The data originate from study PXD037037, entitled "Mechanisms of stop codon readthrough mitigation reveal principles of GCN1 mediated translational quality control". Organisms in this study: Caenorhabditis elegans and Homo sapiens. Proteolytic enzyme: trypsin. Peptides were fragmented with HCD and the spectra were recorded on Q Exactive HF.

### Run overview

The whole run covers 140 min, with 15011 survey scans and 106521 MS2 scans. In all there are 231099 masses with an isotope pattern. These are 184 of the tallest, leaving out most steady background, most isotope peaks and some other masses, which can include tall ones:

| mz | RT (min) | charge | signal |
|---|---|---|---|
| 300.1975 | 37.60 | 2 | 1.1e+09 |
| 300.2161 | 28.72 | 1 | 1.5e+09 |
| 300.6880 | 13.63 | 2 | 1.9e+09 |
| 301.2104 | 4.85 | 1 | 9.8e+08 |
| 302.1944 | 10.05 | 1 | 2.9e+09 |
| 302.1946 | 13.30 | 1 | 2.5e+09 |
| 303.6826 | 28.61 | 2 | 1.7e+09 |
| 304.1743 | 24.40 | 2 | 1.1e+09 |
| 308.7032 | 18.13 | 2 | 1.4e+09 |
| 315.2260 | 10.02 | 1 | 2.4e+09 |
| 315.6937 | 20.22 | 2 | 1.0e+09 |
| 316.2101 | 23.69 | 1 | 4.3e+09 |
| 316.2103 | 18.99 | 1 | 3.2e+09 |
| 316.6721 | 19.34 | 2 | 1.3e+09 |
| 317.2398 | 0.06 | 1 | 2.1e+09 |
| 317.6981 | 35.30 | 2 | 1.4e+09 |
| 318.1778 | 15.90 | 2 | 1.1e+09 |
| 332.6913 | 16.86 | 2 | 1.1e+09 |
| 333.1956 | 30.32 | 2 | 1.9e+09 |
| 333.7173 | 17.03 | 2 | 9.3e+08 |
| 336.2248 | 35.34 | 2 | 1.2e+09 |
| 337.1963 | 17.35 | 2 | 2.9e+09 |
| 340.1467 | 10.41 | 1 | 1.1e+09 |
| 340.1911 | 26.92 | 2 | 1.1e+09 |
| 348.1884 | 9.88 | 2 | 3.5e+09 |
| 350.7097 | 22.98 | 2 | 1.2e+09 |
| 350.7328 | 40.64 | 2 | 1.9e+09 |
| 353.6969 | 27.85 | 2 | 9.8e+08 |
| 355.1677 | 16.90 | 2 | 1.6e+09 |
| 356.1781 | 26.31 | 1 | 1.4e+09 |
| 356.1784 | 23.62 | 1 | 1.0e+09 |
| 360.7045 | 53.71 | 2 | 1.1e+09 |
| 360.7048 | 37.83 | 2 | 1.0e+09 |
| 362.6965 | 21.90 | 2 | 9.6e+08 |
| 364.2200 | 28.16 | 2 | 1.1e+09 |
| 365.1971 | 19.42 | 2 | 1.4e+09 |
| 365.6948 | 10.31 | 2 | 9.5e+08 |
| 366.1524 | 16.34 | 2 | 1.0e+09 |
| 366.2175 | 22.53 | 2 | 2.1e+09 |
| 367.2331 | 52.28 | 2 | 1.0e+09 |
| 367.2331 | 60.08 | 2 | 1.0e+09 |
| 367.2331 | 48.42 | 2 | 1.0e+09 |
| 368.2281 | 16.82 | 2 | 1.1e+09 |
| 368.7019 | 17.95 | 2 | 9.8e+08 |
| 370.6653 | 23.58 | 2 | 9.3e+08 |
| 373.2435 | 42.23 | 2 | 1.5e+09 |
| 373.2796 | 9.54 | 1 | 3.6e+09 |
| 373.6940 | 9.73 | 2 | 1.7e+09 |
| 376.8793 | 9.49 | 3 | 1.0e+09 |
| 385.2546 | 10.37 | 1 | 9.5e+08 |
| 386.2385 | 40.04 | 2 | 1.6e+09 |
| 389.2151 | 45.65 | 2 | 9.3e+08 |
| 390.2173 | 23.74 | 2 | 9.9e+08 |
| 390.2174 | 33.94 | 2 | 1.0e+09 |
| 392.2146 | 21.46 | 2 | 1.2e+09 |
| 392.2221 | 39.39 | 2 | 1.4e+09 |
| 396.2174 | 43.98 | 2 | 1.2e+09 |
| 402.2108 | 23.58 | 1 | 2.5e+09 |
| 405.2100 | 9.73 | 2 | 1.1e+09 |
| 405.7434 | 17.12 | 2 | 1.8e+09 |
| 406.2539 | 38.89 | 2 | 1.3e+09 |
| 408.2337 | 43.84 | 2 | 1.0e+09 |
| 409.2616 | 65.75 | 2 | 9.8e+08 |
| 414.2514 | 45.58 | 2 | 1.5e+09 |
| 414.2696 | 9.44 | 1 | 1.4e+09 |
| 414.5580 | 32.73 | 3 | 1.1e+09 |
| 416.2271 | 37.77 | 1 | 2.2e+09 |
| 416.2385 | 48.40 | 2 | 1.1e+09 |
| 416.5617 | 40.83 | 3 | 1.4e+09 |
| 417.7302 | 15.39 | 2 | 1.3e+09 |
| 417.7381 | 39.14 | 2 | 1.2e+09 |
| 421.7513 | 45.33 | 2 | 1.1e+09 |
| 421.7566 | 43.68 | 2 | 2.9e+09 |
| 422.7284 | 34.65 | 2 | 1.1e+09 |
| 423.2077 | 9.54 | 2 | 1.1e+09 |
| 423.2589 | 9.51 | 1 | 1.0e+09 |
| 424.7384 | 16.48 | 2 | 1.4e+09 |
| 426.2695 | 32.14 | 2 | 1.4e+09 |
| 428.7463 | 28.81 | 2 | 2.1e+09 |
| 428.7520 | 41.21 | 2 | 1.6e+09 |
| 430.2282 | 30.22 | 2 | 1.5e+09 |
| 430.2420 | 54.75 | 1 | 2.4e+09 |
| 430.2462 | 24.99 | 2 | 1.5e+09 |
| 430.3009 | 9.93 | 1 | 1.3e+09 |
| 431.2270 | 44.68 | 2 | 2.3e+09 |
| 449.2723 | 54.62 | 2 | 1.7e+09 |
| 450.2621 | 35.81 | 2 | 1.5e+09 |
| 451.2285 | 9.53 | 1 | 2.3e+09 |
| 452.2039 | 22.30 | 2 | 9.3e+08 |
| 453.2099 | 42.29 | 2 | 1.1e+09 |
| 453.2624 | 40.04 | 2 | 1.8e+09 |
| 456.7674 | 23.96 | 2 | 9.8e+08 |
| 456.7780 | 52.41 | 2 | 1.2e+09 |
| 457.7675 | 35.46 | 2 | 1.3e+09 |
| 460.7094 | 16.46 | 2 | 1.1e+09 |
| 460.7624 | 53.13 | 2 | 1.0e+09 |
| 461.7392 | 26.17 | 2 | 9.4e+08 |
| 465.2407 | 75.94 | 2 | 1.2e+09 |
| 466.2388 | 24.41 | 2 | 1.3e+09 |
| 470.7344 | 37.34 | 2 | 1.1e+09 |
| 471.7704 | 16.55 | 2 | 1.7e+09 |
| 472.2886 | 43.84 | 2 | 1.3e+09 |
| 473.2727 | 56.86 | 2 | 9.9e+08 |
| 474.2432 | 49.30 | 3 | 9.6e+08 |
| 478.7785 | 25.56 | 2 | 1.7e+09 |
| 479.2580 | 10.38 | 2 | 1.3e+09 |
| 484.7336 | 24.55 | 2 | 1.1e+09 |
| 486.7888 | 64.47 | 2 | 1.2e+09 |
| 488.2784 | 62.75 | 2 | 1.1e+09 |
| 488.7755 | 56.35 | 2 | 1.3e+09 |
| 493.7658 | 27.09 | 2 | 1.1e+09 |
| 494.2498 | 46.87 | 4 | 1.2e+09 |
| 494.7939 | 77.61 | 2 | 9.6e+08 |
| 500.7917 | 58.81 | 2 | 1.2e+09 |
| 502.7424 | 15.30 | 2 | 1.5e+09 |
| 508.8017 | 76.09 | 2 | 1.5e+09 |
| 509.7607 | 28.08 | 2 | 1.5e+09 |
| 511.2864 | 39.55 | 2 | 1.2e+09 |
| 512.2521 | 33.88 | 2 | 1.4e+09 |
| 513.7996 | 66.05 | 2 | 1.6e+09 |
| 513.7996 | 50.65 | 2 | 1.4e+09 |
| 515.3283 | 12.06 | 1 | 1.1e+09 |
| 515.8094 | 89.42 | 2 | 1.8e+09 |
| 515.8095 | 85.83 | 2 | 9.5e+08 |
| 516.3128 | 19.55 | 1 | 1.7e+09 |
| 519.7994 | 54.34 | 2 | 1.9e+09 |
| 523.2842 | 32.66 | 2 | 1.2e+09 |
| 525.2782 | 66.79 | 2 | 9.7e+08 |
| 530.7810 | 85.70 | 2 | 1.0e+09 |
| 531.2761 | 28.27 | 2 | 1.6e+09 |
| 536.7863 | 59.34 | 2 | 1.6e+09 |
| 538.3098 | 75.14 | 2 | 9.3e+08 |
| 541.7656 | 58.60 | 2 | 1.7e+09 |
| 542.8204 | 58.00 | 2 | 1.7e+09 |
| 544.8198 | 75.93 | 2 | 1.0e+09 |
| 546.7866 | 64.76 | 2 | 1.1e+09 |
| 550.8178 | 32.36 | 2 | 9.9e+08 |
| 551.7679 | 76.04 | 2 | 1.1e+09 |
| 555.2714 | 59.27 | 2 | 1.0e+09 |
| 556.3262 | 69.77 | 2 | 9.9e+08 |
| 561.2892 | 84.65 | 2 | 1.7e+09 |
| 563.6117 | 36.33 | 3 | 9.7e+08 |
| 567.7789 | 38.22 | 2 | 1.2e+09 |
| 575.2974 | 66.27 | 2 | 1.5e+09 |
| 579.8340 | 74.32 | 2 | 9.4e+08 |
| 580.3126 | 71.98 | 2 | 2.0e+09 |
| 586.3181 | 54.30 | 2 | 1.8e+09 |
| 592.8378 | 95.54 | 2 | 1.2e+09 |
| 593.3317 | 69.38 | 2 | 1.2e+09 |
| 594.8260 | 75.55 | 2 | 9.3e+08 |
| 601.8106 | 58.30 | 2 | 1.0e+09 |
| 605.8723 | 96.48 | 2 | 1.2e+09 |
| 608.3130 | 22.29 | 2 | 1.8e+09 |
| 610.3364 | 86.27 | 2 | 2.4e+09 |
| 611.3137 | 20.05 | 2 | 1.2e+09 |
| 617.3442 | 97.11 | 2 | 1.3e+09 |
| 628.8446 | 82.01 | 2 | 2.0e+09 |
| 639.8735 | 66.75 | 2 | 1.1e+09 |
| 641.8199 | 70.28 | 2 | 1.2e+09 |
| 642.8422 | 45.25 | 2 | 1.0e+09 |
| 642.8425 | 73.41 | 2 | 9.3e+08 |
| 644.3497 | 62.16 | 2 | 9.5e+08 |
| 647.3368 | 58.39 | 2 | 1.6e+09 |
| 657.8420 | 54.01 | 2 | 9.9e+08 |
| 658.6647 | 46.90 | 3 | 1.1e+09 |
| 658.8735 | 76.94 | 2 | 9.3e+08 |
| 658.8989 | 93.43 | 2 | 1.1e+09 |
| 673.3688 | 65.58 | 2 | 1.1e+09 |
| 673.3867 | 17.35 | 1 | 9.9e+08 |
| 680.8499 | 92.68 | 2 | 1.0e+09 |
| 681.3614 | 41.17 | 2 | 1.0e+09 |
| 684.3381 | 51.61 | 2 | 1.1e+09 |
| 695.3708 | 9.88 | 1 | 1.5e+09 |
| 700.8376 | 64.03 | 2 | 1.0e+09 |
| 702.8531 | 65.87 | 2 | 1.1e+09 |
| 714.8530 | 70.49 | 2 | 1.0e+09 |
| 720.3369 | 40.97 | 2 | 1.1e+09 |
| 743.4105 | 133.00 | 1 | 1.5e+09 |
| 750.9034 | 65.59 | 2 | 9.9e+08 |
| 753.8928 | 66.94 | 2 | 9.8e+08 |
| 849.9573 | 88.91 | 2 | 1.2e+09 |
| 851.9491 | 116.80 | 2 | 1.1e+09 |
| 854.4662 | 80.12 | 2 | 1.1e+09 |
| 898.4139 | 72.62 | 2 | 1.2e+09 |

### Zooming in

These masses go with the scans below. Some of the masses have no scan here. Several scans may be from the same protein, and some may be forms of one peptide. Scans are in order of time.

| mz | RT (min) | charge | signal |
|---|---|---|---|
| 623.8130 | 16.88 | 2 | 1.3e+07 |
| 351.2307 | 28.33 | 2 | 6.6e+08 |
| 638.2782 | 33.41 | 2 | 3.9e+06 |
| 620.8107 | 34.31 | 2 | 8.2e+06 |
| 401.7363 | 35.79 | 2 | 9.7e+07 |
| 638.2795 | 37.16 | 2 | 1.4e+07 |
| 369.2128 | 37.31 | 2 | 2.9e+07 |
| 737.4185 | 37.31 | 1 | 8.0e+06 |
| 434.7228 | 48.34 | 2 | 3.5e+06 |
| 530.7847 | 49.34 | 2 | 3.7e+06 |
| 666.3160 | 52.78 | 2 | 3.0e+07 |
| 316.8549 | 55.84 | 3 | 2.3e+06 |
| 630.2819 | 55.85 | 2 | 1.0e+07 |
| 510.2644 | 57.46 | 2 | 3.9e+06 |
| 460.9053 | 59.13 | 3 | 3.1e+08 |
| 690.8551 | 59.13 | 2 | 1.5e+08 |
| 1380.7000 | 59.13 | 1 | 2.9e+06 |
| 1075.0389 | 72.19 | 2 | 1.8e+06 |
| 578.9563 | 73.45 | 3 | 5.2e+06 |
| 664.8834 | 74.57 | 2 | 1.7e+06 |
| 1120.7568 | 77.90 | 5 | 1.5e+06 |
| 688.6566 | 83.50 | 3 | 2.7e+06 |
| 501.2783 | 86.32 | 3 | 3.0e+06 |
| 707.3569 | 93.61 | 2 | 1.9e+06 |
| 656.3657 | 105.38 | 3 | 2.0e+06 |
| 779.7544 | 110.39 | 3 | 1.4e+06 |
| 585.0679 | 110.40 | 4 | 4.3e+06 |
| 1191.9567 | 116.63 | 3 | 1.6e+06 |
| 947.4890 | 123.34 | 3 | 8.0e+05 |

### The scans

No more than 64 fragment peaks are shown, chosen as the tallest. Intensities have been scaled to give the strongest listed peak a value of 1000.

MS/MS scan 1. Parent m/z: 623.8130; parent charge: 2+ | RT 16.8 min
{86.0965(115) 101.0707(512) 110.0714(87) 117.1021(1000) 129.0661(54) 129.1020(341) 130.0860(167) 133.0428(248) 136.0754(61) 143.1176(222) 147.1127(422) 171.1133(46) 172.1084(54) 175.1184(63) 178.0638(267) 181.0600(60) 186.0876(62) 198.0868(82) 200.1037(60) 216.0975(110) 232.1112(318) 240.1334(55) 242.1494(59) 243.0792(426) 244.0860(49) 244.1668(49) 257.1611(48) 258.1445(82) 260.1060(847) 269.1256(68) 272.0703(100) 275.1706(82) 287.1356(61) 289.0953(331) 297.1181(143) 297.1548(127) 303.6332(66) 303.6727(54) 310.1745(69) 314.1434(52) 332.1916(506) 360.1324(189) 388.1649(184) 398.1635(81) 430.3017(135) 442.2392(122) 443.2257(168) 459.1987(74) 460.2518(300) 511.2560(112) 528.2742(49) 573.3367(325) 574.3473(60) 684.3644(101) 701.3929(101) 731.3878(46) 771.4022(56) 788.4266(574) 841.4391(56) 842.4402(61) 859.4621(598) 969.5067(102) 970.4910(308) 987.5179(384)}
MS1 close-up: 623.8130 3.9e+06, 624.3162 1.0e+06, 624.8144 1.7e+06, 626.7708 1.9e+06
Peaks accounted for: L/I immonium 86.0965 | Q immonium 101.0707 | y1-18 129.1020 | y1-17 130.0860 | C(cam) immonium 133.0428 | y1 147.1127 | internal QA-28 172.1084 | internal QG 186.0876 | internal SQ-18 198.0868 | internal QA 200.1037 | internal SQ 216.0975 | a2 232.1112 | internal QL 242.1494 | y2-18 257.1611 | y2-17 258.1445 | b2 260.1060 | internal QAS-18 269.1256 | y2 275.1706 | internal QAS 287.1356 | internal C(cam)Q 289.0953 | internal QGQ 314.1434 | y3 332.1916 | internal C(cam)QA 360.1324 | b3 388.1649 | y4-18 442.2392 | y4-17 443.2257 | b4 459.1987 | y4 460.2518 | y5 573.3367 | y6-17 684.3644 | y6 701.3929 | y7-17 771.4022 | y7 788.4266 | y8-17 842.4402 | y8 859.4621 | y9-18 969.5067 | y9-17 970.4910 | y9 987.5179
Candidate peptides:
#1 VC(cam)QASQLQGQK (0.99)

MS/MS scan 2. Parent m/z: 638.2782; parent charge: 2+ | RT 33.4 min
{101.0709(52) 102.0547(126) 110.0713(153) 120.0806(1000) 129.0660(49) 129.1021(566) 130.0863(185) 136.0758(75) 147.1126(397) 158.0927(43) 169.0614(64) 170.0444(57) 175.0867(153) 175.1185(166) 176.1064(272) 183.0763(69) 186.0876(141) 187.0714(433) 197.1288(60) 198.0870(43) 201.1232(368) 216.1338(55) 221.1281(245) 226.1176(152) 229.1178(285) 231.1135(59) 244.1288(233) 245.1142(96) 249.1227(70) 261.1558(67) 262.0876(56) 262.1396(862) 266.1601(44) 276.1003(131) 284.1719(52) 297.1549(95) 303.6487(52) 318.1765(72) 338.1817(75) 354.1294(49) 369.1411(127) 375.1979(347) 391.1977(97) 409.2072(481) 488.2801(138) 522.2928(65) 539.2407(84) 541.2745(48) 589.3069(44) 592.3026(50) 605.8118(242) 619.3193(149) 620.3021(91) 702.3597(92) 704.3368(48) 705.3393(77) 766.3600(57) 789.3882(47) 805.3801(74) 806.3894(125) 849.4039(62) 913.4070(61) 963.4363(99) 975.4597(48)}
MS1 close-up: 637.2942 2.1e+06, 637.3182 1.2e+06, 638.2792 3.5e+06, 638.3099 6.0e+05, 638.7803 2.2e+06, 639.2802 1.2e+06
Peaks accounted for: F immonium 120.0806 | y1-18 129.1021 | y1-17 130.0863 | y1 147.1126 | a2 221.1281 | b2-18 231.1135 | y2-17 244.1288 | b2 249.1227 | y2 261.1558 | y3 318.1765 | y4 375.1979 | y5 488.2801 | y6 619.3193 | y7-64 702.3597 | y7 766.3600 | y9-64 963.4363
Candidate peptides:
#1 FTNM(ox)M(ox)MIGGNK (0.95)

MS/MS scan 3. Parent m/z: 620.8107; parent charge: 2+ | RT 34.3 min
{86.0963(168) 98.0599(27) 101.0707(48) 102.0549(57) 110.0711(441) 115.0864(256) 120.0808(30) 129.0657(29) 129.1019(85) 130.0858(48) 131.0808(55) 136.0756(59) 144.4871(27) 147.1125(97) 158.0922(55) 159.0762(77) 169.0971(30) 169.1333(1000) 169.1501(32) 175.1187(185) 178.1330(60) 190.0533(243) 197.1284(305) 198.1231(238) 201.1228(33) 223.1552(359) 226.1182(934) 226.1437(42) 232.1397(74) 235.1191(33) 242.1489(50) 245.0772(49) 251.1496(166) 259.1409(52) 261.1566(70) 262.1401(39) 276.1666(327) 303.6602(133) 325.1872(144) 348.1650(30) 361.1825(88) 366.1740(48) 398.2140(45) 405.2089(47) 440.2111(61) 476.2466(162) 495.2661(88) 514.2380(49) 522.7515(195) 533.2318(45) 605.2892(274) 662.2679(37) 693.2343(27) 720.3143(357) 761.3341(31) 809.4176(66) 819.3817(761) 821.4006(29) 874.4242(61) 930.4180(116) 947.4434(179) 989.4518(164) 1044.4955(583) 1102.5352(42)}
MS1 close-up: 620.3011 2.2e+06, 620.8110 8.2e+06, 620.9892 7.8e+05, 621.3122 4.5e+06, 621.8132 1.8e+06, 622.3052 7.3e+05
Peaks accounted for: Q immonium 101.0707 | E immonium 102.0549 | y1-17 158.0922 | a2 169.1333 | y1 175.1187 | b2 197.1284 | internal PQ-28 198.1231 | internal PQ 226.1182 | internal DE 245.0772 | y2-17 259.1409 | y2 276.1666 | internal VPQ 325.1872 | y3 405.2089 | internal PQVD 440.2111 | y4 476.2466 | y9-17^2 514.2380 | y9^2 522.7515 | y5 605.2892 | y6 720.3143 | y7 819.3817 | y8-17 930.4180 | y8 947.4434 | y9 1044.4955
Candidate peptides:
#1 PVPQVDEAETR (0.99)

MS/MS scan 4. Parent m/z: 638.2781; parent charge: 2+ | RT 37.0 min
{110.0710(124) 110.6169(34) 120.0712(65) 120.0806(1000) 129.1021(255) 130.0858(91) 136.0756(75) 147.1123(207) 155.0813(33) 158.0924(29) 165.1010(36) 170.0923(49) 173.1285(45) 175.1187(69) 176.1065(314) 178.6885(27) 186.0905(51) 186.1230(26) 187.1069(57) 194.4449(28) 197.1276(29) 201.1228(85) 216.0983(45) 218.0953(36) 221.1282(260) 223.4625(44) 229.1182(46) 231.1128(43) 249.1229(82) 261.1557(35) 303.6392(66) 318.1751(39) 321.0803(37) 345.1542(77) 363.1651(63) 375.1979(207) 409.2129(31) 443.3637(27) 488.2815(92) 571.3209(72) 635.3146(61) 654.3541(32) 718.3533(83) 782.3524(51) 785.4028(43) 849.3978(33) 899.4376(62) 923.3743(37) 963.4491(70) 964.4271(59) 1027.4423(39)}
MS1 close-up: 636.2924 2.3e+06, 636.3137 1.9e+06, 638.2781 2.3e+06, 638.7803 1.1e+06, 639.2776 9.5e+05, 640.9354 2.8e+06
The same precursor as scan 2, but 4 min later. A modification may sit on another residue here, which would move the fragments between the two sites. The peaks in common include that scan's b2, y1, y2, y3, y4 and y5.
Peaks accounted for: F immonium 120.0806 | y1-18 129.1021 | y1-17 130.0858 | y1 147.1123 | internal TN 216.0983 | a2 221.1282 | b2-18 231.1128 | b2 249.1229 | y2 261.1557 | y3 318.1751 | b3-18 345.1542 | b3 363.1651 | y4 375.1979 | y5 488.2815 | y6-64 571.3209 | y6 635.3146 | y7-64 718.3533 | y7 782.3524 | y8-64 849.3978 | y9 1027.4423
Candidate peptides:
#1 FTNMM(ox)M(ox)IGGNK (0.95)

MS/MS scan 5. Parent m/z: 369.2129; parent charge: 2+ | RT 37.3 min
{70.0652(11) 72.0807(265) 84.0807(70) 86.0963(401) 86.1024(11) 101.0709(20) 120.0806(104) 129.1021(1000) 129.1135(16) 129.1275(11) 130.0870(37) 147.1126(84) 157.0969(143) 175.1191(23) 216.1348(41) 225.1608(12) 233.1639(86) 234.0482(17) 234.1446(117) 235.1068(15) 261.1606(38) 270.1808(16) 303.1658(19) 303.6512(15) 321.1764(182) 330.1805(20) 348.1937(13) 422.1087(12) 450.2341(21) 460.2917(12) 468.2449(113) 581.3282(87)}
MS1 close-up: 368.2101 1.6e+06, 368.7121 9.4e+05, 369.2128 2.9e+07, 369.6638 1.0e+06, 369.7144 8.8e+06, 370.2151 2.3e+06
Peaks accounted for: V immonium 72.0807 | K-17 immonium 84.0807 | L/I immonium 86.0963 | F immonium 120.0806 | a2 129.1021 | y1-17 130.0870 | y1 147.1126 | b2 157.0969 | y2-18 216.1348 | internal LF-28 233.1639 | y2 234.1446 | internal FS 235.1068 | internal LF 261.1606 | b3 270.1808 | y3-18 303.1658 | y3 321.1764 | internal LFS-18 330.1805 | internal LFS 348.1937 | y4-18 450.2341 | y4 468.2449 | y5 581.3282
Candidate peptides:
#1 GVLFSSK (0.99)

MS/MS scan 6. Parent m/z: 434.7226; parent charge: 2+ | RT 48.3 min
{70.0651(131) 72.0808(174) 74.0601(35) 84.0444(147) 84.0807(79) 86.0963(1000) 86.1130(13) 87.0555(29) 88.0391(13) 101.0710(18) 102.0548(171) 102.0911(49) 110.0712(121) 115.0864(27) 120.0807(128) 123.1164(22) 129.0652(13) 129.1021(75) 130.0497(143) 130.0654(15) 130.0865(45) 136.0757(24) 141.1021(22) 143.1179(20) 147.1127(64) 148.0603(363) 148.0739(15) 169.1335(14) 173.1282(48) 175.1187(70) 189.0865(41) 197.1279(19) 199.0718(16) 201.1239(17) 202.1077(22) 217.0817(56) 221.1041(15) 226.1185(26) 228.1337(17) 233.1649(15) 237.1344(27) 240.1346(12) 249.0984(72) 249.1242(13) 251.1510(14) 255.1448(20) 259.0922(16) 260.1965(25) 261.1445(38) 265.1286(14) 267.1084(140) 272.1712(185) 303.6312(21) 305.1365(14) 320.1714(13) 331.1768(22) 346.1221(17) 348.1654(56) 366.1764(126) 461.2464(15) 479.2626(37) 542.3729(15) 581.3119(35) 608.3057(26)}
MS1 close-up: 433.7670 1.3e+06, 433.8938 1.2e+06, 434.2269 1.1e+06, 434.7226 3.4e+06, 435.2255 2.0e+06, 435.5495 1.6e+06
Peaks accounted for: V immonium 72.0808 | E-18 immonium 84.0444 | L/I immonium 86.0963 | a1 102.0548 | H immonium 110.0712 | y1-18 130.0497 | y1 148.0603 | internal HV 237.1344 | b4^2 240.1346 | b2-18 249.0984 | y2 261.1445 | b2 267.1084 | b3-18 348.1654 | b3 366.1764 | b4-18 461.2464 | b4 479.2626 | b5 608.3057
Candidate peptides:
#1 EHVLELE (0.90)

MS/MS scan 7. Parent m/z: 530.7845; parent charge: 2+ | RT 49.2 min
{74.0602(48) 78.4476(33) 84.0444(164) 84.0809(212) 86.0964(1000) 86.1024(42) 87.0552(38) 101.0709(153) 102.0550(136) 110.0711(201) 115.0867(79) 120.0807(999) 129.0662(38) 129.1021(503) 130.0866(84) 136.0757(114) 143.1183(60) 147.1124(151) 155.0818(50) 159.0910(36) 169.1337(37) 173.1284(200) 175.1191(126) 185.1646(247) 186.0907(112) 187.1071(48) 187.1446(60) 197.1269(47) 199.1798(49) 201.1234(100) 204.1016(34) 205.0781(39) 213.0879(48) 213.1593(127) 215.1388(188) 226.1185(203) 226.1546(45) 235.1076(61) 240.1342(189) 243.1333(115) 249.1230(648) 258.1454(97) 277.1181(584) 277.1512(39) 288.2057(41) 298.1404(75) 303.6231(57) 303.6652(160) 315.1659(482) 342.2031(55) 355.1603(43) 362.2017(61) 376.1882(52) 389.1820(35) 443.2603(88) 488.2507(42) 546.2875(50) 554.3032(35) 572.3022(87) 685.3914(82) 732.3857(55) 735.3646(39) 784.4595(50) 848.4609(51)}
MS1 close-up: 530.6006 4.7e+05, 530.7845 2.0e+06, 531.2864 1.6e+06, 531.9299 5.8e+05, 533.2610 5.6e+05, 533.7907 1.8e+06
Peaks accounted for: E-18 immonium 84.0444 | K-17 immonium 84.0809 | L/I immonium 86.0964 | Q immonium 101.0709 | E immonium 102.0550 | F immonium 120.0807 | internal VI-28 185.1646 | internal VI 213.1593 | internal IE-28 215.1388 | internal PQ 226.1185 | internal KP 226.1546 | internal EK-18 240.1342 | internal IE 243.1333 | a2 249.1230 | internal EK 258.1454 | b2 277.1181 | y3-17 298.1404 | y3 315.1659 | internal EVI 342.2031 | b3 376.1882 | y4 443.2603 | y5 572.3022 | y6 685.3914 | y7 784.4595
Candidate peptides:
#1 FEVIEKPQA (0.98)

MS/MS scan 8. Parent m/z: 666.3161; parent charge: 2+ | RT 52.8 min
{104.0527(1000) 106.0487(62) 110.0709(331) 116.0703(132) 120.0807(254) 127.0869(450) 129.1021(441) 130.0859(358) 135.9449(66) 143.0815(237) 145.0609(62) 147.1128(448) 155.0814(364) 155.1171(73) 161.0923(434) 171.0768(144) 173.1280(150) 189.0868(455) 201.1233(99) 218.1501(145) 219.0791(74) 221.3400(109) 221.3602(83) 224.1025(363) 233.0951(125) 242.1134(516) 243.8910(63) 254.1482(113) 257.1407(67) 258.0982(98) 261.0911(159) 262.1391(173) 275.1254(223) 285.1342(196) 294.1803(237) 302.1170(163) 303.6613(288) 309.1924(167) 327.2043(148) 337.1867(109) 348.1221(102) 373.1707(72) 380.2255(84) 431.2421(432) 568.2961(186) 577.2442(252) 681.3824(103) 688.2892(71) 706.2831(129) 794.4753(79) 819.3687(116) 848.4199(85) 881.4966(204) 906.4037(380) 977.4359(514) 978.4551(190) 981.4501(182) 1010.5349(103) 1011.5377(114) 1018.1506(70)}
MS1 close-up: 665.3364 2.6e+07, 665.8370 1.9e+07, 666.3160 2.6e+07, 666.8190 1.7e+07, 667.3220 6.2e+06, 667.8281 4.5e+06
Peaks accounted for: a2 127.0869 | y1-18 129.1021 | y1-17 130.0859 | y1 147.1128 | b2 155.0814 | b3-18 224.1025 | b3 242.1134 | y2 262.1391 | b4-18 337.1867 | y3-18 373.1707 | y5 577.2442 | y6 706.2831 | y7 819.3687 | y8 906.4037 | y9 977.4359
Candidate peptides:
#1 GPSLASLEGEEDK (0.99)

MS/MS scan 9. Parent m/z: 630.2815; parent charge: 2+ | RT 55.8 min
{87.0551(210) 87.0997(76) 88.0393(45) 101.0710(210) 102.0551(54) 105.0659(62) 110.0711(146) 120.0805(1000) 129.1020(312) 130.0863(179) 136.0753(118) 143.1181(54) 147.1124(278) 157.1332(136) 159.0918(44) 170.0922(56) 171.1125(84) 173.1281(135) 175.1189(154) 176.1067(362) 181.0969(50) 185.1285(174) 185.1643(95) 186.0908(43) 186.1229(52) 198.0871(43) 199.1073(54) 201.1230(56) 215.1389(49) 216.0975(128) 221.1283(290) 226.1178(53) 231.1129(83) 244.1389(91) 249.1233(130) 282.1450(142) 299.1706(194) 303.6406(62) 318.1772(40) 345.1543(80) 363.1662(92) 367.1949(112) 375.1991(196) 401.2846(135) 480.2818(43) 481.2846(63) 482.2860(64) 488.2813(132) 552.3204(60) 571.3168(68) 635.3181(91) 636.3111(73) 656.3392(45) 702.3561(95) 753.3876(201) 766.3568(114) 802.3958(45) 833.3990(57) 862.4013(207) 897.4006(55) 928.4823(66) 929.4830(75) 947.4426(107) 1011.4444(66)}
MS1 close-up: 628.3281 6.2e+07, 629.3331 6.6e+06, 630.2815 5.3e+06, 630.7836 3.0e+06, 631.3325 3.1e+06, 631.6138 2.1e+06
Against scan 4, the neutral mass is about 15.99 Da lighter. The peaks in common include that scan's b2, b3, y1, y3, y4, y5 and y6. Moved by the same mass: that scan's y7 to 766.3568, y9 to 1011.4444.
Peaks accounted for: N immonium 87.0551 | F immonium 120.0805 | y1-18 129.1020 | y1-17 130.0863 | y1 147.1124 | a2 221.1283 | b2-18 231.1129 | b2 249.1233 | y3 318.1772 | b3-18 345.1543 | b3 363.1662 | y4 375.1991 | y5 488.2813 | y6-64 571.3168 | y6 635.3181 | y7-64 702.3561 | y7 766.3568 | y8-64 833.3990 | y8 897.4006 | y9-64 947.4426 | y9 1011.4444
Candidate peptides:
#1 FTNMMM(ox)IGGNK (0.95)
#2 FTNMM(ox)MIGGNK (0.05)
The doubt is over which residue is modified.

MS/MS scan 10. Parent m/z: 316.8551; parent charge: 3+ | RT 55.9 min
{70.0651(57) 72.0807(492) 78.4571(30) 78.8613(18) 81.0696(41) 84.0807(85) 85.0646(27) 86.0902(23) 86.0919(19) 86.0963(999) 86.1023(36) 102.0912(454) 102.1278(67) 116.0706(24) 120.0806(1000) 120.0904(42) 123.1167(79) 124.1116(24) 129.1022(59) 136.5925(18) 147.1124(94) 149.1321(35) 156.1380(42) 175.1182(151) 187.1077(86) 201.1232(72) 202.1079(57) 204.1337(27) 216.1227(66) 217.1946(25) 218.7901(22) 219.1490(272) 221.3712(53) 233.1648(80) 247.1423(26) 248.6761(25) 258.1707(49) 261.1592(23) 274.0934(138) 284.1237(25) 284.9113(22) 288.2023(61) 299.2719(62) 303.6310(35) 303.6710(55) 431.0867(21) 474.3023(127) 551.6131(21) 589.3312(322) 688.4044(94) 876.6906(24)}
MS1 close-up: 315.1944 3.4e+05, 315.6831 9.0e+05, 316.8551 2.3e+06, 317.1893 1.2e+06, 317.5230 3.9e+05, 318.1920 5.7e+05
Peaks accounted for: V immonium 72.0807 | L/I immonium 86.0963 | F immonium 120.0806 | y1 175.1182 | internal FV-28 219.1490 | a2 233.1648 | internal FV 247.1423 | b2 261.1592 | y2 288.2023 | y3 474.3023 | y4 589.3312
Candidate peptides:
#1 LFVDK(cm)IR (0.70)
#2 another sequence or form (0.30)

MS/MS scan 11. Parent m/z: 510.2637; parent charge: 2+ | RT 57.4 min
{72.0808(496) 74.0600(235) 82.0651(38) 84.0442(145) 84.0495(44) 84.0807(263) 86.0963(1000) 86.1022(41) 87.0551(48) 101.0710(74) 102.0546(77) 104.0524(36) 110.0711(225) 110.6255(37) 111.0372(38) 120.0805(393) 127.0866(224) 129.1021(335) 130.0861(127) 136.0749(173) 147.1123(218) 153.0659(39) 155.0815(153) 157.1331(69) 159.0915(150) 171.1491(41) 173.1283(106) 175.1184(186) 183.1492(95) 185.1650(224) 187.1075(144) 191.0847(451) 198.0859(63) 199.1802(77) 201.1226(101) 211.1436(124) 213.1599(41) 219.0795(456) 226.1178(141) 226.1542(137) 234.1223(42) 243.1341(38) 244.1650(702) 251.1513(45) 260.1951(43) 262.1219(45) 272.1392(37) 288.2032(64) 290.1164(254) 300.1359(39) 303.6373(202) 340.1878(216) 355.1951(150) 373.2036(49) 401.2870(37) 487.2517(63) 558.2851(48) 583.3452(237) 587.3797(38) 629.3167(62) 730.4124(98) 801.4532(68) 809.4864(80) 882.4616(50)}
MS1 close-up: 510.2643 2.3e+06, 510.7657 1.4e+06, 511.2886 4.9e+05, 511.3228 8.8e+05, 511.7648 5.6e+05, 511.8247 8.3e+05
Peaks accounted for: E-18 immonium 84.0442 | K-17 immonium 84.0807 | L/I immonium 86.0963 | E immonium 102.0546 | M immonium 104.0524 | F immonium 120.0805 | y1-18 129.1021 | y1-17 130.0861 | y1 147.1123 | b2-64 155.0815 | internal PL-28 183.1492 | a2 191.0847 | internal PL 211.1436 | b2 219.0795 | b3-64 226.1178 | y2-18 226.1542 | internal LE 243.1341 | y2 244.1650 | a3 262.1219 | b3 290.1164 | internal PLE 340.1878 | y3-18 355.1951 | y3 373.2036 | internal FPLE 487.2517 | y5 583.3452 | b6-18 629.3167 | y6 730.4124 | y7 801.4532
Candidate peptides:
#1 M(ox)AAFPLEPK (0.99)

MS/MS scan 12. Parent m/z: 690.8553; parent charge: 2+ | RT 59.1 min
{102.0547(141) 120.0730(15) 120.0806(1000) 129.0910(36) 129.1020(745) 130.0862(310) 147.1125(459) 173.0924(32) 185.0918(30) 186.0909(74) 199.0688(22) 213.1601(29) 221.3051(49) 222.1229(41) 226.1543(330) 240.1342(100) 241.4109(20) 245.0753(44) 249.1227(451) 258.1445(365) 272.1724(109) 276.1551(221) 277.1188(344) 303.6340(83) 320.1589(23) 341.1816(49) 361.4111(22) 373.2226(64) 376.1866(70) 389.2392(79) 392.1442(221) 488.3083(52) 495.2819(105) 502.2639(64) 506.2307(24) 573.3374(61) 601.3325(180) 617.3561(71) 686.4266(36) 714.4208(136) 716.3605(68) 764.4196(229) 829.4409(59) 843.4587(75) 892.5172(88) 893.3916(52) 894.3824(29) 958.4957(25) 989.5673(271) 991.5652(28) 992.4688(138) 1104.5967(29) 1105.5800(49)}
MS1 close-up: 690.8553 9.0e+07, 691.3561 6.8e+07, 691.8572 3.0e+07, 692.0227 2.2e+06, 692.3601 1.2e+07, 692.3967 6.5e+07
Peaks accounted for: E immonium 102.0547 | F immonium 120.0806 | y1-18 129.1020 | y1-17 130.0862 | y1 147.1125 | internal VI 213.1601 | internal PK 226.1543 | internal ED 245.0753 | a2 249.1227 | y2-18 258.1445 | y2 276.1551 | b2 277.1188 | internal DPK 341.1816 | internal PKF 373.2226 | internal FEV 376.1866 | y3 389.2392 | b3 392.1442 | y4 488.3083 | y8^2 495.2819 | internal PKFE 502.2639 | internal PKFEV 601.3325 | y5 617.3561 | internal PKFEVI 714.4208 | y6 764.4196 | y7 892.5172 | b7 893.3916 | y8 989.5673 | b8 992.4688 | y9 1104.5967
Candidate peptides:
#1 FEDPKFEVIEK (0.99)

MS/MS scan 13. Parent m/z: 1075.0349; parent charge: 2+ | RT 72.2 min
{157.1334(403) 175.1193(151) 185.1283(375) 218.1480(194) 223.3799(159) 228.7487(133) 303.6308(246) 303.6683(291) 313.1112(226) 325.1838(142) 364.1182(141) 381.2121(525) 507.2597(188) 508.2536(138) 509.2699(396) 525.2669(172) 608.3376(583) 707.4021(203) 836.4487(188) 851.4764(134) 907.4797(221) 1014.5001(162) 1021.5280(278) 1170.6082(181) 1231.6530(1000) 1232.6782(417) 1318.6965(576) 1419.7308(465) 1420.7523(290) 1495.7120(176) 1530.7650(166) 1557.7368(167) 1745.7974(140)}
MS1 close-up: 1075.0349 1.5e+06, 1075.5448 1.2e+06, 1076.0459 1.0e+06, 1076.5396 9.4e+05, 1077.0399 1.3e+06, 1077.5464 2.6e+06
Peaks accounted for: a2 157.1334 | b2 185.1283 | y2 218.1480 | internal PLN 325.1838 | y3 381.2121 | y4 509.2699 | internal PLNAE 525.2669 | y5 608.3376 | y6 707.4021 | y7 836.4487 | y8 907.4797 | y9 1021.5280 | y11 1231.6530 | y12 1318.6965 | y13 1419.7308 | y14-17 1530.7650
Candidate peptides:
#1 AIESNSQTSPLNAEVVQYAK (0.90)

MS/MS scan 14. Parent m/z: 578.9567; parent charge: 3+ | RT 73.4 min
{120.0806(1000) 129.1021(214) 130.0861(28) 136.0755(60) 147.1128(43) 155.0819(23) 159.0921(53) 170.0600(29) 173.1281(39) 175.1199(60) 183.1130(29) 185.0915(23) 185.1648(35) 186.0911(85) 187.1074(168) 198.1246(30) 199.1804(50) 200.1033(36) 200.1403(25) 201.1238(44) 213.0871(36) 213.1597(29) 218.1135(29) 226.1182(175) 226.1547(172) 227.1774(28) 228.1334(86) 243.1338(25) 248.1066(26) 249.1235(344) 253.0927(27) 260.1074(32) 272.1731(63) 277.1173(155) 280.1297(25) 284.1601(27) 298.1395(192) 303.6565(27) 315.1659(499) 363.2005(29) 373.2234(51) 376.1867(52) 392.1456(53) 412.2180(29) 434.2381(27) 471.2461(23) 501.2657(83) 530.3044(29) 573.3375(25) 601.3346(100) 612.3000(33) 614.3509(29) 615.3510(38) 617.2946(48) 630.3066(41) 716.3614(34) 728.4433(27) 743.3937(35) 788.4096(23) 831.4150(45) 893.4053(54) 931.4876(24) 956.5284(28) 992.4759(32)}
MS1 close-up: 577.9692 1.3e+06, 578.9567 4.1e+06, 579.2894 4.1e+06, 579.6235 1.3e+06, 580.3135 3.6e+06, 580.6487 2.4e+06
Compared with scan 12, this peptide measures about 354.15 Da heavier. Shared peaks include scan 12's b2, b3, b7 and b8. Moved by the same mass: scan 12's y1 to 501.2657 (y4 here), y2 to 630.3066 (y5 here), y3 to 743.3937 (y6 here).
Peaks accounted for: F immonium 120.0806 | internal DP-28 185.0915 | internal VI-28 185.1648 | internal PQ-28 198.1246 | y2-18 200.1033 | internal DP 213.0871 | internal VI 213.1597 | y2 218.1135 | internal PQ 226.1182 | internal PK 226.1547 | internal IE 243.1338 | a2 249.1235 | b2 277.1173 | internal K(cm)P 284.1601 | y3-17 298.1395 | y3 315.1659 | internal PKF 373.2234 | internal FEV 376.1867 | b3 392.1456 | internal K(cm)PQ 412.2180 | internal EVIE 471.2461 | y4 501.2657 | internal PKFEV 601.3346 | y5-18 612.3000 | b5 617.2946 | y5 630.3066 | y6 743.3937 | b7 893.4053 | b8 992.4759
Candidate peptides:
#1 FEDPKFEVIEK(cm)PQA (0.75)
#2 another sequence or form (0.25)

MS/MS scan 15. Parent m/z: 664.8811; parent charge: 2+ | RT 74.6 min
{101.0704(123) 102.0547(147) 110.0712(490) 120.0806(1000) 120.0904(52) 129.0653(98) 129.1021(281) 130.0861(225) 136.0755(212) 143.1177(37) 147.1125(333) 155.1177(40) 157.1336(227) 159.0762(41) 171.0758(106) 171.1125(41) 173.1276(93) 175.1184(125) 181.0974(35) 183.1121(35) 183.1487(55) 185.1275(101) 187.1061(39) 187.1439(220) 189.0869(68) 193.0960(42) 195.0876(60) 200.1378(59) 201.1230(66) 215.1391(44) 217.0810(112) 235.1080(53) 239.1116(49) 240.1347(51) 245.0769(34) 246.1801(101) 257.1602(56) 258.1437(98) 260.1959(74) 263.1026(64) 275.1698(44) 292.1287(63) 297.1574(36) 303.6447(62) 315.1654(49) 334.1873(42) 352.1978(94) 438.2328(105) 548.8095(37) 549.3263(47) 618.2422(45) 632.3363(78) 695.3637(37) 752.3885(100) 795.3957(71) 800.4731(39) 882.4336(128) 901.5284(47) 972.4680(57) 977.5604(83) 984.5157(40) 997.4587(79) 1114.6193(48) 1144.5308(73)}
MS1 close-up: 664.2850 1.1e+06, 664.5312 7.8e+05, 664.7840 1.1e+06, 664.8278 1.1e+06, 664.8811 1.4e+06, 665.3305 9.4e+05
Peaks accounted for: H immonium 110.0712 | F immonium 120.0806 | y1-18 129.1021 | y1-17 130.0861 | y1 147.1125 | a2 187.1439 | internal TD-28 189.0869 | b2 215.1391 | internal TD 217.0810 | internal HT 239.1116 | y2 246.1801 | b3-18 334.1873 | b3 352.1978 | y10-18^2 548.8095 | y9 977.5604 | b9 984.5157 | y10 1114.6193
Candidate peptides:
#1 TIHTDVLFGVVK (0.90)

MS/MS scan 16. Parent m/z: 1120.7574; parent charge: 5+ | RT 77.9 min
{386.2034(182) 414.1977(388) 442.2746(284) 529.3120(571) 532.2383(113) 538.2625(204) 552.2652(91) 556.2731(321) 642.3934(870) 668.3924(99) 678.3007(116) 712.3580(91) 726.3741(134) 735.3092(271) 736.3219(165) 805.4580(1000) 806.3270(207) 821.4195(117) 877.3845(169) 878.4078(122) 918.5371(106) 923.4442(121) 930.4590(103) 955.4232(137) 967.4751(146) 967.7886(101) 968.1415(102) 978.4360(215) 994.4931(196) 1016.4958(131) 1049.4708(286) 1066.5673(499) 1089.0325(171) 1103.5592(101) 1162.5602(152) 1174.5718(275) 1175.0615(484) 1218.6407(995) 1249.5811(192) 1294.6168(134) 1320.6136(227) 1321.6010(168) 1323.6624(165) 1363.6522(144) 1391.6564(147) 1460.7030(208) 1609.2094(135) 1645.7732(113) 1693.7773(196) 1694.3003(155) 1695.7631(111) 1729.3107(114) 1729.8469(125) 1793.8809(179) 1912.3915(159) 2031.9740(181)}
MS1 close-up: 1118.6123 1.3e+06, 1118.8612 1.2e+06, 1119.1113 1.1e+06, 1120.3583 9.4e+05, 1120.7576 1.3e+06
Peaks accounted for: -
Candidate peptides: no confident match

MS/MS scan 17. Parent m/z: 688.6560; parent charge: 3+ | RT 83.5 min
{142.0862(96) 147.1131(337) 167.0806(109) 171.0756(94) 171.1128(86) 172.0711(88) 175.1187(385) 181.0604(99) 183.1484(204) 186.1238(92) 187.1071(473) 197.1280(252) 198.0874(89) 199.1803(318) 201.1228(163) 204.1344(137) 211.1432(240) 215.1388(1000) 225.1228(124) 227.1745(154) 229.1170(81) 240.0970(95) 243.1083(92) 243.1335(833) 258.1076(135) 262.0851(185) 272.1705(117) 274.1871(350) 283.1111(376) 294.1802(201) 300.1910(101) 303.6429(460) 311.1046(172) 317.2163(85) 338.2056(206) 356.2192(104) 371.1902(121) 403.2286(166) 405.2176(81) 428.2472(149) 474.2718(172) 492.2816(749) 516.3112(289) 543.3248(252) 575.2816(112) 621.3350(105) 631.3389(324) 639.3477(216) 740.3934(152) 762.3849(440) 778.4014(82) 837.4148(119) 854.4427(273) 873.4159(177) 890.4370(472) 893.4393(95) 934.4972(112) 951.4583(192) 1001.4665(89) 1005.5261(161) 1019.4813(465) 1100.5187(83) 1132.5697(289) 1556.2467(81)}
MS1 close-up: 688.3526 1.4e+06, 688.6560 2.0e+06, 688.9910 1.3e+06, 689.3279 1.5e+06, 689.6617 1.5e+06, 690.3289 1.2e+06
Peaks accounted for: b2-17^2 142.0862 | y1 147.1131 | internal GNA 243.1083 | y2 294.1802 | b2 300.1910 | b3 428.2472 | y4-18 474.2718 | y4 492.2816 | b4 575.2816 | y5-18 621.3350 | y5 639.3477 | y6 740.3934 | y7-17 837.4148 | y7 854.4427 | y9 1100.5187
Candidate peptides:
#1 LK(cm)QM(ox)FGNADMNTFPTFK (0.65)
#2 LK(cm)QMFGNADM(ox)NTFPTFK (0.10)
#3 another sequence or form (0.25)
The doubt is over which residue is modified.

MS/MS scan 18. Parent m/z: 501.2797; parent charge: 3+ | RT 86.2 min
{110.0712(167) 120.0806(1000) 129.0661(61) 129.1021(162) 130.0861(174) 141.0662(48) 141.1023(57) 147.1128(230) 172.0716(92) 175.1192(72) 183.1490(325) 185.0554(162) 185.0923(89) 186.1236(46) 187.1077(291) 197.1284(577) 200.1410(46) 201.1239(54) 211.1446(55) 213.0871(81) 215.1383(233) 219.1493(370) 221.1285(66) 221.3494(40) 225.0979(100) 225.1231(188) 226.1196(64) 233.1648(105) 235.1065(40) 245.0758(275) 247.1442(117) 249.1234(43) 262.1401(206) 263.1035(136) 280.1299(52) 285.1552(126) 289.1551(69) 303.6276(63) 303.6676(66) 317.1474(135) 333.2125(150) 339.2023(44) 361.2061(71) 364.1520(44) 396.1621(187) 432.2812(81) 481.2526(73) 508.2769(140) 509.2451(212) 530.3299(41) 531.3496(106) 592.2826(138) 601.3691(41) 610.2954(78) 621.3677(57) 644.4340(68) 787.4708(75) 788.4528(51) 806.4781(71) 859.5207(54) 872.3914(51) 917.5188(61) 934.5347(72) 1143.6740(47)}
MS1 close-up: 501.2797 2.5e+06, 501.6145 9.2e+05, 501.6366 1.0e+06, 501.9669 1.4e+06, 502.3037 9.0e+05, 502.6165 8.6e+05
Peaks accounted for: F immonium 120.0806 | y1-18 129.1021 | y1-17 130.0861 | y1 147.1128 | a2 215.1383 | b2-18 225.1231 | y2 262.1401 | internal PIQ 339.2023 | y3 361.2061 | y4 508.2769 | y6 806.4781 | y7 934.5347
Candidate peptides:
#1 ELDPIQK(cam)LFVDK (0.75)
#2 another sequence or form (0.25)

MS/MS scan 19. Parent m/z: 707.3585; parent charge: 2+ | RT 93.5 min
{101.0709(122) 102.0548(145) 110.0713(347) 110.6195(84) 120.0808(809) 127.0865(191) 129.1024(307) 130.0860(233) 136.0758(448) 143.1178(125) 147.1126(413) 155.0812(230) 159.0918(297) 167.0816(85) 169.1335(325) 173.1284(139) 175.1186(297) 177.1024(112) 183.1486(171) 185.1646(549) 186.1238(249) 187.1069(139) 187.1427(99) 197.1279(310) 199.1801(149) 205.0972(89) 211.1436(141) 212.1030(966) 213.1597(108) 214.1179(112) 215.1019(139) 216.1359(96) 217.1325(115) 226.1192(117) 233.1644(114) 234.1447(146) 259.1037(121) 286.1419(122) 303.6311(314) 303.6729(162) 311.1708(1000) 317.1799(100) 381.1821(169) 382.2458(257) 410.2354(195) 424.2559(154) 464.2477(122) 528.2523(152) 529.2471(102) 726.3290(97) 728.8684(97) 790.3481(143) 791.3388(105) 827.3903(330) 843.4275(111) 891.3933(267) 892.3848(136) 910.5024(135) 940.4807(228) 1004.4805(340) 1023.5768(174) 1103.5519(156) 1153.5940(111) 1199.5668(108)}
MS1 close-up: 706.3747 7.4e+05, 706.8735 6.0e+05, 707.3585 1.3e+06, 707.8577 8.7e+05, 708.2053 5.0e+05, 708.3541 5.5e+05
Peaks accounted for: F immonium 120.0808 | y1-18 129.1024 | y1-17 130.0860 | y1 147.1126 | a2 169.1335 | b2 197.1279 | y2-18 216.1359 | y2 234.1447 | b3 311.1708 | y3-64 317.1799 | y3 381.1821 | a4 382.2458 | b4 410.2354 | internal PNVL 424.2559 | y4-64 464.2477 | y4 528.2523 | y6 790.3481 | y7-64 827.3903 | y7 891.3933 | y8-64 940.4807 | y8 1004.4805 | y9 1103.5519 | y10-64 1153.5940 | y10-18 1199.5668
Candidate peptides:
#1 VPNVLTFDFM(ox)SK (0.99)

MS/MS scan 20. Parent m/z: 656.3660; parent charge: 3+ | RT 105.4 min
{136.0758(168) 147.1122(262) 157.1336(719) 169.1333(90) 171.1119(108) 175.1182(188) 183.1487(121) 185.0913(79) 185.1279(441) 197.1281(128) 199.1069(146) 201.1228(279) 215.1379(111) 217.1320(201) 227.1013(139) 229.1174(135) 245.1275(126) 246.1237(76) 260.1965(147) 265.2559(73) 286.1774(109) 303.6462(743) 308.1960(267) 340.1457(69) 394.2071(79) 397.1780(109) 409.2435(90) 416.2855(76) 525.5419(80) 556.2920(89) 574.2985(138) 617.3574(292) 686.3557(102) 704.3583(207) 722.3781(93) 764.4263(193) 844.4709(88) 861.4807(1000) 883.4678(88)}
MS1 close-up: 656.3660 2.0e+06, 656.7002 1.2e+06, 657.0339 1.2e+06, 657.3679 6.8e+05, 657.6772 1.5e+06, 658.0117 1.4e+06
Peaks accounted for: y1 147.1122 | a2 157.1336 | internal VP-28 169.1333 | internal TP-28 171.1119 | b2 185.1279 | internal VP 197.1281 | internal TP 199.1069 | internal TV 201.1228 | internal IT 215.1379 | internal PF-28 217.1320 | internal PE 227.1013 | internal PF 245.1275 | y2 260.1965 | b3 286.1774 | internal PPL 308.1960 | internal ITPP 409.2435 | y4 416.2855 | y6 617.3574 | y7 764.4263 | y8 861.4807 | y17-17^2 883.4678
Candidate peptides:
#1 AITPPLPESTVPFSNGVLK (0.90)

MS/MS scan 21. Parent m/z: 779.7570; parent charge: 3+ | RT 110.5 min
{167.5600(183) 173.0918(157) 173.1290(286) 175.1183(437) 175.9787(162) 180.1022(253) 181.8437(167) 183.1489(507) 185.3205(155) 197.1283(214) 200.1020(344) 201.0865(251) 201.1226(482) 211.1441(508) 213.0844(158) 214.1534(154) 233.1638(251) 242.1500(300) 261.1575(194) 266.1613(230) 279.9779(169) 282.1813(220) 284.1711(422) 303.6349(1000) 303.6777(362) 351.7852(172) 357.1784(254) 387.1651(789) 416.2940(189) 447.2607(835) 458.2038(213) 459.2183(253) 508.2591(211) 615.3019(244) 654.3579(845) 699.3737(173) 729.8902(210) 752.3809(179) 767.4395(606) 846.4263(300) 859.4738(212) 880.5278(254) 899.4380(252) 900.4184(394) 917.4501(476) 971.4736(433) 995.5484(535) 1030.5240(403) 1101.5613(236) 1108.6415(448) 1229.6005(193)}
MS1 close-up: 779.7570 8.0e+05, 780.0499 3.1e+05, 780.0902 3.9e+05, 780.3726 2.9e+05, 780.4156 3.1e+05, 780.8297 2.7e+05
Peaks accounted for: internal LGA 242.1500 | y2-18 266.1613 | y2 284.1711 | internal QLD 357.1784 | b9^2 459.2183 | y6 654.3579 | y7 767.4395 | b8 846.4263 | y8 880.5278 | b9-18 899.4380 | b9-17 900.4184 | b9 917.4501 | y9 995.5484 | b10 1030.5240 | b11 1101.5613 | y10 1108.6415
Candidate peptides:
#1 PSPDHIQAAIAQLDLLGALEHK (0.90)

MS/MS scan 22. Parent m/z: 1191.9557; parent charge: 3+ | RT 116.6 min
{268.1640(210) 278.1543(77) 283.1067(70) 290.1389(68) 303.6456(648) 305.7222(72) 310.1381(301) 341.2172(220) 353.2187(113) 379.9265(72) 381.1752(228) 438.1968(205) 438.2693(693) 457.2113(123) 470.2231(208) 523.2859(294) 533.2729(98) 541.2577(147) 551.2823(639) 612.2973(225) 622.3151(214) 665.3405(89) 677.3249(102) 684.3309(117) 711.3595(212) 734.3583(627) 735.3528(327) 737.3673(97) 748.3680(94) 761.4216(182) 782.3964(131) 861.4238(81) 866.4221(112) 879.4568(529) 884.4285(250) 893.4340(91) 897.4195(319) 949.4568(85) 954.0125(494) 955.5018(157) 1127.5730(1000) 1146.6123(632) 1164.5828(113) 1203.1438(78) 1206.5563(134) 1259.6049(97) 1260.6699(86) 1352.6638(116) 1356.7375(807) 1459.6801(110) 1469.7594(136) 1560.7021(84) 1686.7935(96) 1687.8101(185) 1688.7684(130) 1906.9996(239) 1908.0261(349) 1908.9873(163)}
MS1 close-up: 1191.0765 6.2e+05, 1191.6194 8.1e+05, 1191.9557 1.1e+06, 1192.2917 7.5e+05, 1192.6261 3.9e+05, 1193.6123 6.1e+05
Peaks accounted for: internal LGP 268.1640 | internal PPD 310.1381 | y3 341.2172 | b4-18 353.2187 | internal APPD 381.1752 | internal PPDAG 438.1968 | y4 438.2693 | internal PATAE 470.2231 | internal PATAEA 541.2577 | internal PPDAGL 551.2823 | y7 711.3595 | b8-18 737.3673 | y8 782.3964 | b9-18 866.4221 | y9 879.4568 | b9 884.4285 | y20^2 954.0125 | y12 1146.6123 | y27^2 1260.6699 | y14 1356.7375 | y20 1906.9996
Candidate peptides:
#1 TVLGPDTAEPATAEAAVAPPDAGLPLPGLPAEGSPPPK with an M+2 precursor (0.90)

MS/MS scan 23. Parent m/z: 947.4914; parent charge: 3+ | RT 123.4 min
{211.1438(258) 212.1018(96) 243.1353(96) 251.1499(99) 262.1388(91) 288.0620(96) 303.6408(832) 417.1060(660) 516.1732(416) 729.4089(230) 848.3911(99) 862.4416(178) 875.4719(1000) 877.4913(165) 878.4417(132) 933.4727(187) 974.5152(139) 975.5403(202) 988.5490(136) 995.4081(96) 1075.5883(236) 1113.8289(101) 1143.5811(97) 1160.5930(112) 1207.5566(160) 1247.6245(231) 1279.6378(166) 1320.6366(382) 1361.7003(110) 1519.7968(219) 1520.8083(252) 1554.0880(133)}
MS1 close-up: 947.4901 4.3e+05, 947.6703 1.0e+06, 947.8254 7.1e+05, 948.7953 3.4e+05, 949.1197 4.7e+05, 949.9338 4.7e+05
Peaks accounted for: b2 251.1499 | y7 875.4719 | y8 988.5490 | b9 995.4081 | y9 1075.5883 | y20^2 1160.5930 | b11 1207.5566 | b12 1320.6366 | y13 1519.7968 | y13 M+1 1520.8083
Candidate peptides:
#1 HLPDGC(cam)PAM(ox)LVLPLYASLPYAQQLR with an M+1 precursor (0.90)

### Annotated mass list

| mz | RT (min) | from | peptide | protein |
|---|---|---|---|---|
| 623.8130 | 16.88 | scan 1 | VC(cam)QASQLQGQK | AKAP1 |
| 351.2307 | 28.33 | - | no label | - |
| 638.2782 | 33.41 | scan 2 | FTNM(ox)M(ox)MIGGNK | MRPS7 |
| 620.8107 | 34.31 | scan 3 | PVPQVDEAETR | UTP3 |
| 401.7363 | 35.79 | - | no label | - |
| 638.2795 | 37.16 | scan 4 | FTNMM(ox)M(ox)IGGNK | MRPS7 |
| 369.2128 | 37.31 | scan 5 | GVLFSSK | AKAP1 |
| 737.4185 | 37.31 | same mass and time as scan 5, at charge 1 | GVLFSSK | AKAP1 |
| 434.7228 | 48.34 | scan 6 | EHVLELE | AKAP1 |
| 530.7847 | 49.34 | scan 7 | FEVIEKPQA | ATP5PF |
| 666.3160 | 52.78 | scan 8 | GPSLASLEGEEDK | AKAP1 |
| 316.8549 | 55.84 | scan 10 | LFVDK(cm)IR (uncertain) | ATP5PF, if the peptide is right |
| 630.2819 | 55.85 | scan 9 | FTNMMM(ox)IGGNK (site uncertain) | MRPS7 |
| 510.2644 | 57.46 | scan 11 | M(ox)AAFPLEPK | DHX33 |
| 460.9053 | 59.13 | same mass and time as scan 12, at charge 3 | FEDPKFEVIEK | ATP5PF |
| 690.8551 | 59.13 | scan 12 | FEDPKFEVIEK | ATP5PF |
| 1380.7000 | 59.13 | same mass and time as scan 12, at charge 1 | FEDPKFEVIEK | ATP5PF |
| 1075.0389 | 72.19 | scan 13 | AIESNSQTSPLNAEVVQYAK | FBXL4 |
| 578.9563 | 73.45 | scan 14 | FEDPKFEVIEK(cm)PQA (uncertain) | ATP5PF, if the peptide is right |
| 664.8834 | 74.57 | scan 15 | TIHTDVLFGVVK | DHX33 |
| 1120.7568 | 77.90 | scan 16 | no label | - |
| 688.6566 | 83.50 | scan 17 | LK(cm)QM(ox)FGNADMNTFPTFK (uncertain) | ATP5PF, if the peptide is right |
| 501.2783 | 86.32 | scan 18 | ELDPIQK(cam)LFVDK (uncertain) | ATP5PF, if the peptide is right |
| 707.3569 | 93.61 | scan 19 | VPNVLTFDFM(ox)SK | DHX33 |
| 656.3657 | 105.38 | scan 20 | AITPPLPESTVPFSNGVLK | AKAP1 |
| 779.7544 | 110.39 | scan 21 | PSPDHIQAAIAQLDLLGALEHK | DHX33 |
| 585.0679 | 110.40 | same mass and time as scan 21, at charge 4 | PSPDHIQAAIAQLDLLGALEHK | DHX33 |
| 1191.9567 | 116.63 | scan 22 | TVLGPDTAEPATAEAAVAPPDAGLPLPGLPAEGSPPPK with an M+2 precursor | AKAP1 |
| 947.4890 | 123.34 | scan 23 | HLPDGC(cam)PAM(ox)LVLPLYASLPYAQQLR with an M+1 precursor | DHX33 |

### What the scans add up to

- Scans 1, 5, 6, 8, 20 and 22: 6 peptides of A-kinase anchor protein 1, mitochondrial (AKAP1, Q92667, Homo sapiens). These scans cover residues 154-160, 223-229, 233-245, 375-385, 396-433 and 531-549 of its 903 residues.
- Scans 7 and 12: 2 peptides of ATP synthase peripheral stalk subunit F6, mitochondrial (ATP5PF, P18859, Homo sapiens). These scans cover residues 95-108 of its 108 residues. Scans 10, 14, 17 and 18 may belong here too.
- Scans 11, 15, 19, 21 and 23: 5 peptides of ATP-dependent RNA helicase DHX33 (DHX33, Q9H6R0, Homo sapiens). These scans cover residues 200-211, 314-338, 451-484 and 497-505 of its 707 residues.